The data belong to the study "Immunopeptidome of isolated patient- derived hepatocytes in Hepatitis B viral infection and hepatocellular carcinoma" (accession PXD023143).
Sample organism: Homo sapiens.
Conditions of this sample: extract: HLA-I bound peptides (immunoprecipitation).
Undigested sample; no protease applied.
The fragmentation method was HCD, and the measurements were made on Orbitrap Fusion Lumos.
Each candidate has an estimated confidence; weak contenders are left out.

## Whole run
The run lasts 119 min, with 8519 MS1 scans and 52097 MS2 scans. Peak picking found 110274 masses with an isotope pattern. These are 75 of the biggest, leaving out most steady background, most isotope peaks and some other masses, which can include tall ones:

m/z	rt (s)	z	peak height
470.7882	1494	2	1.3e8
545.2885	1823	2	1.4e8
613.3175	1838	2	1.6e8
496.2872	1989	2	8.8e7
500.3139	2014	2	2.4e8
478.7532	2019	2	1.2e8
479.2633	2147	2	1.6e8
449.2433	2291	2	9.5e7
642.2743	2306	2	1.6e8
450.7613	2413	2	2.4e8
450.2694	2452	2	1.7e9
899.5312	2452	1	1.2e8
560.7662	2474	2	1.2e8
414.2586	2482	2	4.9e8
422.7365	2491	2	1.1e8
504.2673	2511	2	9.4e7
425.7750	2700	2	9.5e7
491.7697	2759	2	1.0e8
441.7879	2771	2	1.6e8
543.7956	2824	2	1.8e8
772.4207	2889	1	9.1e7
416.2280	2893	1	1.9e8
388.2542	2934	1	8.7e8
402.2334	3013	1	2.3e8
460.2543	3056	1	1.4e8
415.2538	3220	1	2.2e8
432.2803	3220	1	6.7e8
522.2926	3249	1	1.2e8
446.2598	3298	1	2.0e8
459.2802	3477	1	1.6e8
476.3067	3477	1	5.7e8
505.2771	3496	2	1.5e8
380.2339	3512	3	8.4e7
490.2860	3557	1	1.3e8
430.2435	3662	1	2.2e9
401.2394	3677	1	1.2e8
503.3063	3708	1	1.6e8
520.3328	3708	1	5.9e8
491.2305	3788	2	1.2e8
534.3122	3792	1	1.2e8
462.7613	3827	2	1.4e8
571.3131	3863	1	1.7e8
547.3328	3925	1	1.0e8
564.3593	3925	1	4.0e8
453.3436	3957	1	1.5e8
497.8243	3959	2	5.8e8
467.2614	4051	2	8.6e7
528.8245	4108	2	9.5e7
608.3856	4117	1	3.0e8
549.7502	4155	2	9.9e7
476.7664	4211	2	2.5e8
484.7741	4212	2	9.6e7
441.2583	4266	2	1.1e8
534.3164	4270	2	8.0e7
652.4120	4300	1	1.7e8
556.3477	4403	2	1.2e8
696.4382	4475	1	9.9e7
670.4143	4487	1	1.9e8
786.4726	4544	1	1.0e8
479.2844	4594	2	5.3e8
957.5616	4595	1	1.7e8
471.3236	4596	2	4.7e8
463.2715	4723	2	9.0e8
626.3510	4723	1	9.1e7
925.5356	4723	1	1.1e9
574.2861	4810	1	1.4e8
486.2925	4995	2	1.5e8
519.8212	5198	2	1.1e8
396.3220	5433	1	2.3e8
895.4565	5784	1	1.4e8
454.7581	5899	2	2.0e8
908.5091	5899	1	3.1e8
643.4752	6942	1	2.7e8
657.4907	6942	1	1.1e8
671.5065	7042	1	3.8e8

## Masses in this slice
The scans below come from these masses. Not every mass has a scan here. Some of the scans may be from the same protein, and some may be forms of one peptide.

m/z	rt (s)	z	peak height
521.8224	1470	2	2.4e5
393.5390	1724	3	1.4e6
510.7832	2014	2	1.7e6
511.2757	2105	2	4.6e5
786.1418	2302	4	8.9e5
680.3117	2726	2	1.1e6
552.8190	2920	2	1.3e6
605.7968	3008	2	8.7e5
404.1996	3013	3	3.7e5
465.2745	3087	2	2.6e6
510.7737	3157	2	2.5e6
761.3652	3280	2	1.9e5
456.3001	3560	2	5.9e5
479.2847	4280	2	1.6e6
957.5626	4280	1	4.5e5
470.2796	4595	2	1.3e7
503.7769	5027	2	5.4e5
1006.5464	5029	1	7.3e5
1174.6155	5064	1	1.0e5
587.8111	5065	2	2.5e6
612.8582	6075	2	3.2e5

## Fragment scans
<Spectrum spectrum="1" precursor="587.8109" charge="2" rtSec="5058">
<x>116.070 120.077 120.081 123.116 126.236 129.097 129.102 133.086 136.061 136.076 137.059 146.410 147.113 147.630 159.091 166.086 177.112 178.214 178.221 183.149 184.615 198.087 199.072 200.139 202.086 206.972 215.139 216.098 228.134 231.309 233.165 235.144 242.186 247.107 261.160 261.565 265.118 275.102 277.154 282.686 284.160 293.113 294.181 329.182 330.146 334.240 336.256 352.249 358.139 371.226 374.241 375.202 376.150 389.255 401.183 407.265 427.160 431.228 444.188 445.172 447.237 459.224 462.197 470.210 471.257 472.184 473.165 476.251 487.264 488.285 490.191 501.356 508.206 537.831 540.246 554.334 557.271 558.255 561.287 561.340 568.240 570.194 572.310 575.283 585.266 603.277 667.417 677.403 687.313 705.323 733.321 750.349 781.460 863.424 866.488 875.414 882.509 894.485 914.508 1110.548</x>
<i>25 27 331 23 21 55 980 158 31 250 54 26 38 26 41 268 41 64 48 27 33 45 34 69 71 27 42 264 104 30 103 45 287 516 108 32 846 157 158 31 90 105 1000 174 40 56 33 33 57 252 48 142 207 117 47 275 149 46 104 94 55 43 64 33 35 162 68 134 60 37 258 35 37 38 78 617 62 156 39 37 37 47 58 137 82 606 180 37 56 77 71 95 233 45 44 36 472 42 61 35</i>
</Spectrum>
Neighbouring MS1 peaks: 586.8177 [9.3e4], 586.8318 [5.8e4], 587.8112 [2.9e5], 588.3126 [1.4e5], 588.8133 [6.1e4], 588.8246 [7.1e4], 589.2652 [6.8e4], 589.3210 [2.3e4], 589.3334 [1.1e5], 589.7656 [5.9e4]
Peak labels: 166.09: y1 +F; 294.18: y2 +K; 407.27: y3 +L; 554.33: y4 +F; 667.42: y5 +I; 781.46: y6 +N; 882.51: y7 +T; 293.11: b2 +EY; 508.21: b4 +TN; 277.15: y2-NH3; 389.26: y3-H2O; 275.10: b2-H2O; 376.15: b3-H2O; 490.19: b4-H2O; 603.28: b5-H2O; 750.35: b6-H2O; 863.42: b7-H2O; 265.12: a2; 198.09: internal TN-H2O; 200.14: internal NI-CO; 216.10: internal TN; 228.13: internal NI; 233.17: internal IF-CO; 242.19: internal LK; 261.16: internal IF; 329.18: internal TNI; 374.24: internal IFL; 375.20: internal NIF; 476.25: internal TNIF; 488.29: internal NIFL; 120.08: immonium F; 136.08: immonium Y
First choice: EYTNIFLKF
Estimated confidence: high
From: Coagulation factor IX (F9, P00740)

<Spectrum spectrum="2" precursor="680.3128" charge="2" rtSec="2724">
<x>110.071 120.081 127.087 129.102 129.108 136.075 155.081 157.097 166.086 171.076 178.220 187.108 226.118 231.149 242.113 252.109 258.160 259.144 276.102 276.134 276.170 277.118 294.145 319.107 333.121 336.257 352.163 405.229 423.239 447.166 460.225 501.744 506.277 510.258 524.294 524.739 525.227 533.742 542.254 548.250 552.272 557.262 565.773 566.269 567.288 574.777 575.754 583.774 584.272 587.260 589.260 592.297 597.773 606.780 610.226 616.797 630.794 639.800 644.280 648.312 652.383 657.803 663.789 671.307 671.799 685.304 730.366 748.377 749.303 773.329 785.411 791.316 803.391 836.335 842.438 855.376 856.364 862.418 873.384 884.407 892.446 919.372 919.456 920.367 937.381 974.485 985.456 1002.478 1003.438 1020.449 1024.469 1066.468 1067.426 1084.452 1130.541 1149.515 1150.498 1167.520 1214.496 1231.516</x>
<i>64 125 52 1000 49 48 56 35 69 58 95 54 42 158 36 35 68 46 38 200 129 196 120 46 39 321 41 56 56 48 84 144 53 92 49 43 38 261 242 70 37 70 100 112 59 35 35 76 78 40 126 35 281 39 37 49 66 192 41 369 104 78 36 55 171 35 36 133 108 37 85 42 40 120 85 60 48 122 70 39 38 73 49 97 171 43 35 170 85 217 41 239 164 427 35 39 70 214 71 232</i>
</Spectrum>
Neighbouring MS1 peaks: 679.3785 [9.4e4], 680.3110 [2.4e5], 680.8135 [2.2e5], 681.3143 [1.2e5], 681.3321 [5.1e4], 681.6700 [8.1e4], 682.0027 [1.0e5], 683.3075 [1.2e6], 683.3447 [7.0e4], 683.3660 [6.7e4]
Peak labels: 166.09: y1 +F; 294.15: y2 +Q; 749.30: y6; 836.34: y7 +S; 937.38: y8 +T; 1084.45: y9 +F; 1231.52: y10 +F; 276.17: b2 +KF; 423.24: b3 +F; 748.38: b6 +TSH; 862.42: b7 +N; 460.23: b8²⁺ +G; 1066.47: b9 +M(ox); 533.74: b9²⁺; 597.77: b10²⁺ +Q; 276.13: y2-H2O; 277.12: y2-NH3; 685.30: y6-CH4SO; 873.38: y8-CH4SO; 919.37: y8-H2O; 1020.45: y9-CH4SO; 1067.43: y9-NH3; 1167.52: y10-CH4SO; 1214.50: y10-NH3; 258.16: b2-H2O; 259.14: b2-NH3; 405.23: b3-H2O; 506.28: b4-H2O; 730.37: b6-H2O; 1002.48: b9-CH4SO; 524.74: b9-H2O²⁺; 525.23: b9-NH3²⁺; 1130.54: b10-CH4SO; 589.26: b10-NH3²⁺; 648.31: precursor-CH4SO²⁺; 671.31: precursor-H2O²⁺; 671.80: precursor-NH3²⁺; 319.11: internal NGM(ox); 333.12: internal GM(ox)Q; 447.17: internal NGM(ox)Q; 110.07: immonium H; 120.08: immonium F
First choice: KFFTSHNGM(ox)QF
Estimated confidence: high
From: Fibrinogen gamma chain (FGG, P02679)

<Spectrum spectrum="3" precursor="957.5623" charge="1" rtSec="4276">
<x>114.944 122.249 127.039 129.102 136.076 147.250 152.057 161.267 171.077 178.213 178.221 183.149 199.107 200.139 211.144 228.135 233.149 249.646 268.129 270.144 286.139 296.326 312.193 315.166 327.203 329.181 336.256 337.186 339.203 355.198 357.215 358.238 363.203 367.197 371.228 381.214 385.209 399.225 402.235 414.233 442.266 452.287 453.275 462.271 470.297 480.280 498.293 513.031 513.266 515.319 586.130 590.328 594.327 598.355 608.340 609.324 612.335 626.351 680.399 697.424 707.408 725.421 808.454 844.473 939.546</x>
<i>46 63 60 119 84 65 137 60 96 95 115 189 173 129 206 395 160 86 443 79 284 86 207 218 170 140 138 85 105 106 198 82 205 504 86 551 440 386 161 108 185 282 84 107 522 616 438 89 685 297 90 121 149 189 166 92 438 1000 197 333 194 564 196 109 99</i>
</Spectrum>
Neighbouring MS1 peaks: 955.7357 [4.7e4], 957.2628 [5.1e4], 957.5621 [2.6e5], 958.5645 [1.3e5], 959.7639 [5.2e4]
Peak labels: 233.15: y2 +TI; 844.47: y8; 211.14: b2 +LP; 312.19: b3 +T; 399.23: b4 +S; 498.29: b5 +V; 626.35: b6 +Q; 725.42: b7 +V; 442.27: y4-H2O; 381.21: b4-H2O; 480.28: b5-H2O; 608.34: b6-H2O; 609.32: b6-NH3; 707.41: b7-H2O; 808.45: b8-H2O; 183.15: a2; 371.23: a4; 470.30: a5; 598.36: a6; 697.42: a7; 939.55: precursor-H2O; 268.13: internal PTS-H2O; 286.14: internal PTS; 315.17: internal SVQ; 327.20: internal VQV; 329.18: internal QVT; 385.21: internal PTSV; 414.23: internal SVQV; 513.27: internal PTSVQ; 612.34: internal PTSVQV
First choice: LPTSVQVTI
Estimated confidence: fairly high
From: Protein-lysine N-methyltransferase SMYD4 (SMYD4, Q8IYR2)

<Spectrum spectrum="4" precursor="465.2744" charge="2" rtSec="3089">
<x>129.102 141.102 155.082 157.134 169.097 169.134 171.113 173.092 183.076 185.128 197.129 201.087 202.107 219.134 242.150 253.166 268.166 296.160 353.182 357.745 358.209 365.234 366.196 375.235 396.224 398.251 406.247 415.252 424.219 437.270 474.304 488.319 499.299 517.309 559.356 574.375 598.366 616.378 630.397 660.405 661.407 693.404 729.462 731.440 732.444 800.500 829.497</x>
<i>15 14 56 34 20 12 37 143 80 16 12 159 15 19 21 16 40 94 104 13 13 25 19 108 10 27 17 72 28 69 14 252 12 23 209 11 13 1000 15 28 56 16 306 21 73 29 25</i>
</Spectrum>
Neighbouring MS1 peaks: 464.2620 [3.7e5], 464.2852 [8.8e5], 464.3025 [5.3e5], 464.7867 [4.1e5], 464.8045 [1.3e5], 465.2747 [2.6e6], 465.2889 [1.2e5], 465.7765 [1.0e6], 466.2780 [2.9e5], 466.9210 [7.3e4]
Peak labels: 219.13: y2 +TV; 375.24: y3 +R; 488.32: y4 +I; 559.36: y5 +A; 616.38: y6 +G; 729.46: y7 +L; 365.23: y7²⁺; 800.50: y8 +A; 201.09: b2 +EA; 358.21: y3-NH3; 598.37: y6-H2O; 183.08: b2-H2O; 296.16: b3-H2O; 353.18: b4-H2O; 424.22: b5-H2O; 693.40: b7-H2O; 173.09: a2; 157.13: internal AL-CO; 171.11: internal LG; 185.13: internal AL; 242.15: internal ALG; 398.25: internal GAIR
First choice: EALGAIRTV
Estimated confidence: high
From: Phosphatidylcholine translocator ABCB4 (ABCB4, P21439)
Probably mixed in: VPASVVSRI/2 at m/z 464.28, with 197.13: b2; 268.17: b3; 474.30: y4; 660.41: y6; 731.44: y7

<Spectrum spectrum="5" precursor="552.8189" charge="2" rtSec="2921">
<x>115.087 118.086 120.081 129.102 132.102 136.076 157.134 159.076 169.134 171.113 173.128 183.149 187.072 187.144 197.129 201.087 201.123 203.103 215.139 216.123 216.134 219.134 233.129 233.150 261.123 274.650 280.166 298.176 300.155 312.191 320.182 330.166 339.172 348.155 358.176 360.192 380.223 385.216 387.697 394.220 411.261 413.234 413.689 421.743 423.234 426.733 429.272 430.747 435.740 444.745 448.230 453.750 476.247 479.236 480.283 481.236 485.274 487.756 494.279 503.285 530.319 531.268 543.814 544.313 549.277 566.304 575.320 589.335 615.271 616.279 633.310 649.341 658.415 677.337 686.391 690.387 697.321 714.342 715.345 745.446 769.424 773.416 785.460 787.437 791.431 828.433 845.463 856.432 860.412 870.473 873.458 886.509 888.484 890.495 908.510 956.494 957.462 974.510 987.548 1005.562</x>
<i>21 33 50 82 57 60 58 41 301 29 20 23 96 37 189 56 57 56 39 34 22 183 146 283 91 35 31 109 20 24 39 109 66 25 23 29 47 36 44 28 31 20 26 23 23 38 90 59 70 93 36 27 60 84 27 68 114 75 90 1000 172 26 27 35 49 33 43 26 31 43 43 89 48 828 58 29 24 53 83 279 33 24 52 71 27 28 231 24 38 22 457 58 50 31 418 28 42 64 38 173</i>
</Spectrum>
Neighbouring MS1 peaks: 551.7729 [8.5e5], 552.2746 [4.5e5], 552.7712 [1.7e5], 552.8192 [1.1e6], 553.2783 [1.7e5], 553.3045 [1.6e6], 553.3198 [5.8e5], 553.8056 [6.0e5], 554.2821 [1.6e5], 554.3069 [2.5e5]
Peak labels: 118.09: y1 +V; 219.13: y2 +T; 320.18: y3 +T; 530.32: y5 +PI; 658.42: y6 +K; 745.45: y7 +S; 908.51: y8 +Y; 1005.56: y9 +P; 503.29: y9²⁺; 197.13: b2 +VP; 360.19: b3 +Y; 575.32: b5 +SK; 785.46: b7 +PI; 886.51: b8 +T; 987.55: b9 +T; 494.28: b9²⁺; 201.12: y2-H2O; 890.50: y8-H2O; 485.27: b9-H2O²⁺; 169.13: a2; 543.81: precursor-H2O²⁺; 312.19: internal PIT; 348.16: internal PYS; 476.25: internal PYSK; 686.39: internal PYSKPI; 136.08: immonium Y; 544.31: precursor-H2O²⁺ M+1
First choice: VPYSKPITTV
Estimated confidence: high
From: Diacylglycerol O-acyltransferase 2 (DGAT2, Q96PD7)
Probably mixed in: RYQTQPVTL/2 at m/z 553.31, with 132.10: y1; 233.15: y2; 429.27: y4; 448.23: b3; 549.28: b4; 677.34: b5; 873.46: b7; 974.51: b8

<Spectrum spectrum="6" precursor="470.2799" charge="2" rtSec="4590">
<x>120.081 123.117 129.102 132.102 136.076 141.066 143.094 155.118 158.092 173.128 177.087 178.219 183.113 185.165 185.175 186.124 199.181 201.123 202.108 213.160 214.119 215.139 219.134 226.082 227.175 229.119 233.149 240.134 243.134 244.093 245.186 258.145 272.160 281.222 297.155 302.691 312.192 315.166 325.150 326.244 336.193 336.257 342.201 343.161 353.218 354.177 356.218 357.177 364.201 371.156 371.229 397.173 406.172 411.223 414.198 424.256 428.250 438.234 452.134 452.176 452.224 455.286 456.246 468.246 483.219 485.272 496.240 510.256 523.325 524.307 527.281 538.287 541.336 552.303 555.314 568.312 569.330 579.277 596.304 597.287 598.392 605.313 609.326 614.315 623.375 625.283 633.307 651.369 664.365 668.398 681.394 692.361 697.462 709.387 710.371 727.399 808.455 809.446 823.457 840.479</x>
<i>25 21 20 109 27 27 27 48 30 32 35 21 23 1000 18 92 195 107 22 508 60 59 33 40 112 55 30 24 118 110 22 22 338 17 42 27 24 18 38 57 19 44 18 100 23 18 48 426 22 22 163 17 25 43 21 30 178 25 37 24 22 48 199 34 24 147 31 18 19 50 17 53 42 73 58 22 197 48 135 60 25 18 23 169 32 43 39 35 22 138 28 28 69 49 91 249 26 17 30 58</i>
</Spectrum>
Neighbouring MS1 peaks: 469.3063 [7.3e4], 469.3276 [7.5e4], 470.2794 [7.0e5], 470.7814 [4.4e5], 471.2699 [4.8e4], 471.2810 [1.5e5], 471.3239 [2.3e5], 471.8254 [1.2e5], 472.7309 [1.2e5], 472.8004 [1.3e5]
Peak labels: 132.10: y1 +L; 371.23: y4 +PAA; 485.27: y5 +N; 727.40: y7 +EI; 840.48: y8 +L; 213.16: b2 +VL; 342.20: b3 +E; 455.29: b4 +I; 569.33: b5 +N; 808.46: b8 +PAA; 353.22: y4-H2O; 468.25: y5-NH3; 709.39: y7-H2O; 710.37: y7-NH3; 823.46: y8-NH3; 552.30: b5-NH3; 185.17: a2; 541.34: a5; 240.13: internal PAA; 354.18: internal NPAA; 356.22: internal LEI; 357.18: internal EIN
First choice: VLEINPAAL
Estimated confidence: fairly high
From: WD repeat-containing protein 27 (WDR27, A2RRH5)

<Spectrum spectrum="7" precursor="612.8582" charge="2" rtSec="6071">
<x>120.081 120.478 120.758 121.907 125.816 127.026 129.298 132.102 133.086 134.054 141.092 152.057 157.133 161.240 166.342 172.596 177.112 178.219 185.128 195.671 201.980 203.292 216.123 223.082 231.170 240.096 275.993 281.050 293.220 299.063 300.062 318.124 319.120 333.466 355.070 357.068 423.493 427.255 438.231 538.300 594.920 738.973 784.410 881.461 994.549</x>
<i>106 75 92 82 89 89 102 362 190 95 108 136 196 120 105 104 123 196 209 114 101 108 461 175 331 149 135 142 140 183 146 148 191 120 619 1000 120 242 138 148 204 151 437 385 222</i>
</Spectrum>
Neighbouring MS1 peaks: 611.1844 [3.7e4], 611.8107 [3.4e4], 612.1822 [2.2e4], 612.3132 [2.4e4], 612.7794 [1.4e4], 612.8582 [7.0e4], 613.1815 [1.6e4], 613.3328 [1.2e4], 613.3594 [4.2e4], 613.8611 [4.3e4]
Peak labels: 132.10: y1 +L; 231.17: y2 +V; 185.13: b2 +AL; 427.26: b4 +LE; 784.41: b7 +LDE; 881.46: b8 +P; 994.55: b9 +L; 157.13: a2
First choice: ALLELDEPLVL
Estimated confidence: high
From: Coagulation factor IX (F9, P00740)

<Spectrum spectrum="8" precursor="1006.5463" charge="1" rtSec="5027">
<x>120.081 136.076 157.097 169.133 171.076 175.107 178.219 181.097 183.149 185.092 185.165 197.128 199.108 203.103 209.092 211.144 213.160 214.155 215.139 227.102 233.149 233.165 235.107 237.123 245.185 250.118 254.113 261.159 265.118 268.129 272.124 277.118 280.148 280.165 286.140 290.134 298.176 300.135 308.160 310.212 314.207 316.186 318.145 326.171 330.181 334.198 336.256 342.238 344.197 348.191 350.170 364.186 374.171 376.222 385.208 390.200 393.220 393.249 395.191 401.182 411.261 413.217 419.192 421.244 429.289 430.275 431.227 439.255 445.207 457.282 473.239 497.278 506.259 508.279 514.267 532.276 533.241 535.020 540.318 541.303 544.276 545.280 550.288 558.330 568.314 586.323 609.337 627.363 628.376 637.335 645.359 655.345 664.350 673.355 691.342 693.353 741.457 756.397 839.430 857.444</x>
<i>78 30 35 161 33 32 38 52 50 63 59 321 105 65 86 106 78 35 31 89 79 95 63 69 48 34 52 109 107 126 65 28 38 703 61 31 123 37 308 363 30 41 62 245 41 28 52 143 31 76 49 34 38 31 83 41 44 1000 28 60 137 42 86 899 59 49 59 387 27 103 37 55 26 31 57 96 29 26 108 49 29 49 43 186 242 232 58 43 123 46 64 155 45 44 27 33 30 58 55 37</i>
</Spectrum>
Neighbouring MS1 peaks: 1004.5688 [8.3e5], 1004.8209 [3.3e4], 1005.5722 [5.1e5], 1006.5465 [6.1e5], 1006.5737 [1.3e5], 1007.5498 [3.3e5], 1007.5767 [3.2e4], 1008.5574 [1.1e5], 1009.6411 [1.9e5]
Peak labels: 233.15: y2 +TI; 334.20: y3 +T; 227.10: b2 +EP; 326.17: b3 +V; 439.26: b4 +L; 586.32: b5 +F; 673.36: b6 +S; 215.14: y2-H2O; 316.19: y3-H2O; 550.29: y5-H2O; 421.24: b4-H2O; 568.31: b5-H2O; 655.35: b6-H2O; 756.40: b7-H2O; 857.44: b8-H2O; 199.11: a2; 298.18: a3; 411.26: a4; 558.33: a5; 645.36: a6; 272.12: internal STT-H2O; 290.13: internal STT; 310.21: internal PVL; 330.18: internal LFS-H2O; 348.19: internal LFS; 457.28: internal PVLF; 120.08: immonium F
First choice: EPVLFSTTI
Estimated confidence: high
From: Phosphatidylcholine translocator ABCB4 (ABCB4, P21439) (or a close relative)

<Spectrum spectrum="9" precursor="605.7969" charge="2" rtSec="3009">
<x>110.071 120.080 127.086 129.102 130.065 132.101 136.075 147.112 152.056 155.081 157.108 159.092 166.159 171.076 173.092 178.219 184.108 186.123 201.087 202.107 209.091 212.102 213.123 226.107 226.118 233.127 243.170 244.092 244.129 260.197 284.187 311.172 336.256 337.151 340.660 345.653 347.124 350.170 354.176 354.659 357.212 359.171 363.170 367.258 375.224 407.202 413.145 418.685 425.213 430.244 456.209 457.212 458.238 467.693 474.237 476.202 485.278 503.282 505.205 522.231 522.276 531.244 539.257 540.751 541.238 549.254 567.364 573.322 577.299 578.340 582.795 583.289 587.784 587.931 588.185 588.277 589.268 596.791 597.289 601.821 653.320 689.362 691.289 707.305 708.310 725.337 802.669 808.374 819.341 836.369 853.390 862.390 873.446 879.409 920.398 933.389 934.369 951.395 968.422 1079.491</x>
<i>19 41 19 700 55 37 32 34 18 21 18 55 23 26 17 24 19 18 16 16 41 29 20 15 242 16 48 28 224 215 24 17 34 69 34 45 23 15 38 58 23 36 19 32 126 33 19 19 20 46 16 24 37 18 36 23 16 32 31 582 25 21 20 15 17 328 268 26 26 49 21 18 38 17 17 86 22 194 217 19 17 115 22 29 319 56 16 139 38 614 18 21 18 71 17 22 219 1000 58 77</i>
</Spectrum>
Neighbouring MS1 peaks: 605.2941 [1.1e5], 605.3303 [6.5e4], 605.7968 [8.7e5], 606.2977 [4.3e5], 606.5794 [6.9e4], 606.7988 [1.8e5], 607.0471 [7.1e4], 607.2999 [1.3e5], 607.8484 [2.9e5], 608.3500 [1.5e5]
Peak labels: 132.10: y1 +L; 260.20: y2 +K; 375.22: y3 +D; 503.28: y4 +Q; 689.36: y5 +W; 407.20: b3 +RYS; 522.23: b4 +D; 708.31: b5 +W; 354.66: b5²⁺; 836.37: b6 +Q; 418.69: b6²⁺; 951.40: b7 +D; 476.20: b7²⁺; 1079.49: b8 +K; 243.17: y2-NH3; 357.21: y3-H2O; 505.21: b4-NH3; 691.29: b5-NH3; 345.65: b5-H2O²⁺; 819.34: b6-NH3; 933.39: b7-H2O; 934.37: b7-NH3; 467.69: b7-NH3²⁺; 531.24: b8-H2O²⁺; 808.37: a6; 596.79: precursor-H2O²⁺; 597.29: precursor-NH3²⁺; 244.09: internal QD; 244.13: internal DK; 136.08: immonium Y; 159.09: immonium W
First choice: RYSDWQDKL
Estimated confidence: high
From: Phosphatidylcholine translocator ABCB4 (ABCB4, P21439)

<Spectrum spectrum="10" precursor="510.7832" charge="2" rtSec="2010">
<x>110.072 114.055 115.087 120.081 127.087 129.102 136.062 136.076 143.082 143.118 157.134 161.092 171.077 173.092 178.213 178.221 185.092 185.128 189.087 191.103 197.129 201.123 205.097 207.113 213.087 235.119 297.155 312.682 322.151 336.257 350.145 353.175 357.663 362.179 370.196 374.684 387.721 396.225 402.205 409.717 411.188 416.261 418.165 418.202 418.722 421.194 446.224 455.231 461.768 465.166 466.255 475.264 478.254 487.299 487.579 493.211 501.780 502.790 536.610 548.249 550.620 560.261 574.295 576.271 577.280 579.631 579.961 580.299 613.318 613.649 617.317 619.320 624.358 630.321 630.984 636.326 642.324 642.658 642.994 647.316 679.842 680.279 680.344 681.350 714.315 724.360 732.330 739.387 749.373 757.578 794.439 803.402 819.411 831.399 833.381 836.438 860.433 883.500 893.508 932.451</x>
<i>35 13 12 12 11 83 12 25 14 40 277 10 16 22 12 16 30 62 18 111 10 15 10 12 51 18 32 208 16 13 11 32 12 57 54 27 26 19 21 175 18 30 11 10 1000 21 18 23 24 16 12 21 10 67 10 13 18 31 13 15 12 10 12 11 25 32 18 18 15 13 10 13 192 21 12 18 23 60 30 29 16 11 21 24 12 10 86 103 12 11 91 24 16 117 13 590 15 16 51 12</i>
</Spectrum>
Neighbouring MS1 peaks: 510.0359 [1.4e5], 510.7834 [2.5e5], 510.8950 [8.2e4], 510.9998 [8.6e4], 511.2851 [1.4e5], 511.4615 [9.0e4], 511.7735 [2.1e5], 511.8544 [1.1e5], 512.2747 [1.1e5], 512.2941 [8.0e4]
Peak labels: 416.26: y3 +RQL; 487.30: y4 +A; 624.36: y5 +H; 312.68: y5²⁺; 739.39: y6 +D; 370.20: y6²⁺; 836.44: y7 +P; 418.72: y7²⁺; 475.26: y8²⁺ +I; 185.13: b2 +AI; 819.41: y7-NH3; 409.72: y7-H2O²⁺; 466.26: y8-H2O²⁺; 157.13: a2; 501.78: precursor-H2O²⁺; 185.09: internal PD-CO; 213.09: internal PD; 350.15: internal PDH; 577.28: internal PDHAR; 110.07: immonium H
First choice: AIPDHARQL
Estimated confidence: high
From: Enoyl-CoA delta isomerase 1, mitochondrial (ECI1, P42126)

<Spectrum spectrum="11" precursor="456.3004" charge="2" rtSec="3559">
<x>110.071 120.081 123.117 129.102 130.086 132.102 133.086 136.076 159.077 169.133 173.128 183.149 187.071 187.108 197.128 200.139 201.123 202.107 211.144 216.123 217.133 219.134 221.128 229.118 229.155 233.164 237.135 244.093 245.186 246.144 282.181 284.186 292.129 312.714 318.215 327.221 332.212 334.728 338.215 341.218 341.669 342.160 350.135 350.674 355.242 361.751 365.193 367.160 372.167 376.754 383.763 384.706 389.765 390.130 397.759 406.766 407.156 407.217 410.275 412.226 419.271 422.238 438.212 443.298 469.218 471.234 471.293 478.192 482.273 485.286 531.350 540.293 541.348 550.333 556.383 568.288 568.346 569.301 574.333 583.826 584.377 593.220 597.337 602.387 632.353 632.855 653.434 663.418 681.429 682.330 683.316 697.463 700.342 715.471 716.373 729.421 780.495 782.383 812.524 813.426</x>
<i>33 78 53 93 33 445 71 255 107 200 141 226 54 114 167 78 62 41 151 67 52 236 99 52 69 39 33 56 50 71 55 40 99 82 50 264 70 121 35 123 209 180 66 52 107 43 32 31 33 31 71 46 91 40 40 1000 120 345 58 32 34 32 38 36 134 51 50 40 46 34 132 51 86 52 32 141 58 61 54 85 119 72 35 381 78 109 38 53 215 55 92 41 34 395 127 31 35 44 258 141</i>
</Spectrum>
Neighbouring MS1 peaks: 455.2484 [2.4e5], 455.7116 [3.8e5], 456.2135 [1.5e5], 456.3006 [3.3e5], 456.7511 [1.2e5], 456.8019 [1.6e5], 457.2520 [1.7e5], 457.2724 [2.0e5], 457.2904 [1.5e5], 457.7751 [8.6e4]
Peak labels: 132.10: y1 +I; 245.19: y2 +L; 531.35: y5 +KGT; 602.39: y6 +A; 715.47: y7 +L; 812.52: y8 +P; 406.77: y8²⁺; 197.13: b2 +VP; 780.50: b8; 584.38: y6-H2O; 697.46: y7-H2O; 397.76: y8-H2O²⁺; 169.13: a2; 282.18: internal PLA; 410.28: internal PLAK; 568.35: internal PLAKGT
First choice: VPLAKGTLI
Estimated confidence: high
From: HEAT repeat-containing protein 1 (HEATR1, Q9H583)
Probably mixed in: VPFSHVNI/2 at m/z 456.75, with 246.14: y2; 482.27: y4; 568.29: b5; 569.30: y5; 716.37: y6; 813.43: y7

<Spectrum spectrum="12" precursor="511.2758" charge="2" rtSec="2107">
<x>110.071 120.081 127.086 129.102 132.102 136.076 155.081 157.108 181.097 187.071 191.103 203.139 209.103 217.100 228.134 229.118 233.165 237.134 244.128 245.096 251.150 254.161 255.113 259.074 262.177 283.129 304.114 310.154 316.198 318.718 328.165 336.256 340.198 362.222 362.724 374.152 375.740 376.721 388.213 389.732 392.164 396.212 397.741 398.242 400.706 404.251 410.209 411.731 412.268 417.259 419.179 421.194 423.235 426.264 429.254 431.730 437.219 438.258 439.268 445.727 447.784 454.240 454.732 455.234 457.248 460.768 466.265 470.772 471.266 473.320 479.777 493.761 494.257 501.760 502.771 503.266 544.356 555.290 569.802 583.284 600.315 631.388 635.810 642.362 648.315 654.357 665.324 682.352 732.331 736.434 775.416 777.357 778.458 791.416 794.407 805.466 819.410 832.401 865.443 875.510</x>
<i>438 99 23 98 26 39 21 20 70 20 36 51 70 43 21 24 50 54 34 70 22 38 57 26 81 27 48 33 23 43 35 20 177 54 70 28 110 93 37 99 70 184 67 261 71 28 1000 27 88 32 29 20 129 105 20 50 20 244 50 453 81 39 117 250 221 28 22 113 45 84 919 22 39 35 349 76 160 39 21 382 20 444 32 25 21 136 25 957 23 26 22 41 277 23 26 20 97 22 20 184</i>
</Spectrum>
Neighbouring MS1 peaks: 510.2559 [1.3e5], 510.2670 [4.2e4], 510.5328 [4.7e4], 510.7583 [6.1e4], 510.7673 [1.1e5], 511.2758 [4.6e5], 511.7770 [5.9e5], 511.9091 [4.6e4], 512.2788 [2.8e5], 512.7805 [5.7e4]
Peak labels: 132.10: y1 +L; 203.14: y2 +A; 340.20: y3 +H; 439.27: y4 +V; 794.41: y7 +PEE; 865.44: y8 +A; 454.24: b4; 583.28: b5 +E; 682.35: b6 +V; 819.41: b7 +H; 410.21: b7²⁺; 445.73: b8²⁺ +A; 665.32: b6-NH3; 555.29: a5; 654.36: a6; 791.42: a7; 110.07: immonium H
First choice: RAPEEVHAL
Estimated confidence: high
From: Protein C-mannosyl-transferase DPY19L3 (DPY19L3, Q6ZPD9)
Probably mixed in: M(ox)PFSAGKRI/2 at m/z 511.78, with 245.10: b2; 392.16: b3; 473.32: y4; 544.36: y5; 631.39: y6; 778.46: y7; 875.51: y8

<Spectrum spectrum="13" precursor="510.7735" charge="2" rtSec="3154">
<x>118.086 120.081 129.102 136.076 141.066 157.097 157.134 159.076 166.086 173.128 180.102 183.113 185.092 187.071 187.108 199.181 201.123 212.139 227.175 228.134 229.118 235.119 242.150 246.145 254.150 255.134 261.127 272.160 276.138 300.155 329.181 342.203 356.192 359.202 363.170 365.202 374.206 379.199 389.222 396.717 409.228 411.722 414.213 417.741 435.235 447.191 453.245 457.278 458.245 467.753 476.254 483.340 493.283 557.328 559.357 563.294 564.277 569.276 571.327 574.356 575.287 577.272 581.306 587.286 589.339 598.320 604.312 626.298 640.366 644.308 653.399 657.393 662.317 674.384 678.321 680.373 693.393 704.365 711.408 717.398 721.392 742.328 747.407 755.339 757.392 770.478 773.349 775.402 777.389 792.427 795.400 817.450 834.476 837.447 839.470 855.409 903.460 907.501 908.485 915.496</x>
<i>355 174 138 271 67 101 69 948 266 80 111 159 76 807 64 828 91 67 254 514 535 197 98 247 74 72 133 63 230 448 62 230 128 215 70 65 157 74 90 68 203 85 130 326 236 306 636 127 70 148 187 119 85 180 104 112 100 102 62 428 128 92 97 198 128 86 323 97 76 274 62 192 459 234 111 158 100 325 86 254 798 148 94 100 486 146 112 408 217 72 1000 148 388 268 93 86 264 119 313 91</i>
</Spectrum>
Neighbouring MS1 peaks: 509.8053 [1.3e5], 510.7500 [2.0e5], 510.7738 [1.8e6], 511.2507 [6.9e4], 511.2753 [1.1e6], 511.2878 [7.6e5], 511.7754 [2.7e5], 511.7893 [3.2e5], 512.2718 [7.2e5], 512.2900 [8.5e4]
Peak labels: 118.09: y1 +V; 246.15: y2 +Q; 574.36: y5 +KSL; 721.39: y6 +M(ox); 834.48: y7 +L; 417.74: y7²⁺; 187.07: b2 +DA; 300.16: b3 +L; 447.19: b4 +M(ox); 575.29: b5 +K; 662.32: b6 +S; 775.40: b7 +L; 903.46: b8 +Q; 228.13: y2-H2O; 229.12: y2-NH3; 342.20: y3-NH3; 557.33: y5-NH3; 657.39: y6-CH4SO; 704.37: y6-NH3; 770.48: y7-CH4SO; 817.45: y7-NH3; 409.23: y7-NH3²⁺; 598.32: b6-CH4SO; 644.31: b6-H2O; 711.41: b7-CH4SO; 757.39: b7-H2O; 379.20: b7-H2O²⁺; 159.08: a2; 272.16: a3; 747.41: a7; 173.13: internal SL-CO; 183.11: internal SL-H2O; 201.12: internal SL; 242.15: internal LQ; 261.13: internal LM(ox); 276.14: internal M(ox)K; 329.18: internal SLQ; 363.17: internal M(ox)KS; 389.22: internal LM(ox)K; 457.28: internal KSLQ; 476.25: internal LM(ox)KS
First choice: DALM(ox)KSLQV
Estimated confidence: high
From: G-rich sequence factor 1 (GRSF1, Q12849)

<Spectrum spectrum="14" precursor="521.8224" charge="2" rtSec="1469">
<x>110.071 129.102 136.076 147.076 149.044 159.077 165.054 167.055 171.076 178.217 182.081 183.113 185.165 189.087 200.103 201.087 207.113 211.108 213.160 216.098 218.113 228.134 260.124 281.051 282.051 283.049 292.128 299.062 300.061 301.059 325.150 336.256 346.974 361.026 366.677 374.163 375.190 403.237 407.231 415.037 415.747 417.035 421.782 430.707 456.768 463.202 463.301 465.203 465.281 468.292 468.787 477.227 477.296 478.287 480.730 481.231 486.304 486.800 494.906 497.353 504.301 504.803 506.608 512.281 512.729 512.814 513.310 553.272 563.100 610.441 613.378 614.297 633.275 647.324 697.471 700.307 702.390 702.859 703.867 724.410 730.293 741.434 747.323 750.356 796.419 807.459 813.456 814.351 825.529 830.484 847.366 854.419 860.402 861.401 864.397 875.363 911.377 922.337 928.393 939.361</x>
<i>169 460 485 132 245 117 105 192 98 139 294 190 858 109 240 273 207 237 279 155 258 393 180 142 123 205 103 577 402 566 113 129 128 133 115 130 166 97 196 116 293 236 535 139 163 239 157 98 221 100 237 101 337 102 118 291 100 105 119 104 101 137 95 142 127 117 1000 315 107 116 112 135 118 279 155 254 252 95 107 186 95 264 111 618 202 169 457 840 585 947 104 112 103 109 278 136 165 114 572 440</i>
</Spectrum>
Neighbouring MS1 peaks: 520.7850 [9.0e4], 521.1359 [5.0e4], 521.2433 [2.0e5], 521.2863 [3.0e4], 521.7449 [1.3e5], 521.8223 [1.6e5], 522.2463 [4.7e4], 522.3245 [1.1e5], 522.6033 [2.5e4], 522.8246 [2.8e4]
Peak labels: 218.11: y2 +QA; 702.39: y6; 830.48: y7 +K; 415.75: y7²⁺; 465.28: y8²⁺ +V; 213.16: b2 +LV; 497.35: b4 +KR; 610.44: b5 +I; 697.47: b6 +S; 825.53: b7 +Q; 477.30: b8²⁺ +Q; 200.10: y2-H2O; 201.09: y2-NH3; 813.46: y7-NH3; 407.23: y7-NH3²⁺; 456.77: y8-NH3²⁺; 468.29: b8-H2O²⁺; 468.79: b8-NH3²⁺; 185.17: a2; 512.81: precursor-H2O²⁺; 513.31: precursor-NH3²⁺
First choice: LVKRISQQA
Estimated confidence: high
From: Mannose-6-phosphate isomerase (MPI, P34949)

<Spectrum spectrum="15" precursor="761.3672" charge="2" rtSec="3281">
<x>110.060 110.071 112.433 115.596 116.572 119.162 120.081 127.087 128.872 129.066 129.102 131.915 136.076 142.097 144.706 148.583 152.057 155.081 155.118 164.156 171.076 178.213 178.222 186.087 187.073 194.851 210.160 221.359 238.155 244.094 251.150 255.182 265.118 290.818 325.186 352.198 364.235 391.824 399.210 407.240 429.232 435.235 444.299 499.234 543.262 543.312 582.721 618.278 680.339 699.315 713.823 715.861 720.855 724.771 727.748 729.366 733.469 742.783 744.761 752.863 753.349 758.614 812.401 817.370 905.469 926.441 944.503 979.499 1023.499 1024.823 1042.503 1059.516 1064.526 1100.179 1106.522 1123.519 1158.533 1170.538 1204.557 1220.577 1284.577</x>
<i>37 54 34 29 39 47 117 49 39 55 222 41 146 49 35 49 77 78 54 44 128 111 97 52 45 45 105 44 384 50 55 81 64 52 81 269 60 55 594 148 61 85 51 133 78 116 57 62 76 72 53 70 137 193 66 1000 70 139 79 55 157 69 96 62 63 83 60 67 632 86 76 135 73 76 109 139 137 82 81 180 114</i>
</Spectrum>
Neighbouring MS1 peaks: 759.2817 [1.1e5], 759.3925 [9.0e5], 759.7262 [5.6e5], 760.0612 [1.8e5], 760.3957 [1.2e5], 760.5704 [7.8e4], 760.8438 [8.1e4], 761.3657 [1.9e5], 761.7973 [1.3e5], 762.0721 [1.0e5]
Peak labels: no ion series assigned
First choice: not identified

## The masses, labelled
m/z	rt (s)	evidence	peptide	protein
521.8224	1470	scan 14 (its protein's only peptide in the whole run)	LVKRISQQA	MPI (rests on one peptide)
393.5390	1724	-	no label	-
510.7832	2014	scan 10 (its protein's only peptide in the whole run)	AIPDHARQL	ECI1 (rests on one peptide)
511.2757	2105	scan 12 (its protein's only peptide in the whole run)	RAPEEVHAL	DPY19L3 (rests on one peptide)
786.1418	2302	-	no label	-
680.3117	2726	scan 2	KFFTSHNGM(ox)QF	FGG
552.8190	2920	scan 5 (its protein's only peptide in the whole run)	VPYSKPITTV	DGAT2 (rests on one peptide)
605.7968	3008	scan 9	RYSDWQDKL	ABCB4
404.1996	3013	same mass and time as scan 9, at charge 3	RYSDWQDKL	ABCB4
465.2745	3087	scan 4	EALGAIRTV	ABCB4
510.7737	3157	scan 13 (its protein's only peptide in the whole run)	DALM(ox)KSLQV	GRSF1 (rests on one peptide)
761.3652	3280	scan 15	no label	-
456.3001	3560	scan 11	VPLAKGTLI	HEATR1
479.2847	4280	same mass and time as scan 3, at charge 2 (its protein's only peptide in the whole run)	LPTSVQVTI	SMYD4 (rests on one peptide)
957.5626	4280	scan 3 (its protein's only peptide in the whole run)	LPTSVQVTI	SMYD4 (rests on one peptide)
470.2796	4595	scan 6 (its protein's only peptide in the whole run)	VLEINPAAL	WDR27 (rests on one peptide)
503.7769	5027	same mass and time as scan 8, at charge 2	EPVLFSTTI	ABCB4 (or a close relative)
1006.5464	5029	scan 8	EPVLFSTTI	ABCB4 (or a close relative)
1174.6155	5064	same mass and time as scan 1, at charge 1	EYTNIFLKF	F9
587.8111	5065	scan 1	EYTNIFLKF	F9
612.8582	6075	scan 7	ALLELDEPLVL	F9

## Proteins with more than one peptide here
- Scans 1 and 7: 2 peptides of Coagulation factor IX (F9, P00740). These scans cover residues 317-327 and 340-348 of its 461 residues.
- Scans 4, 8 and 9: 3 peptides of Phosphatidylcholine translocator ABCB4 (ABCB4, P21439). These scans cover residues 47-55, 258-266 and 478-486 of its 1286 residues. 1 of the peptides could also come from a close relative.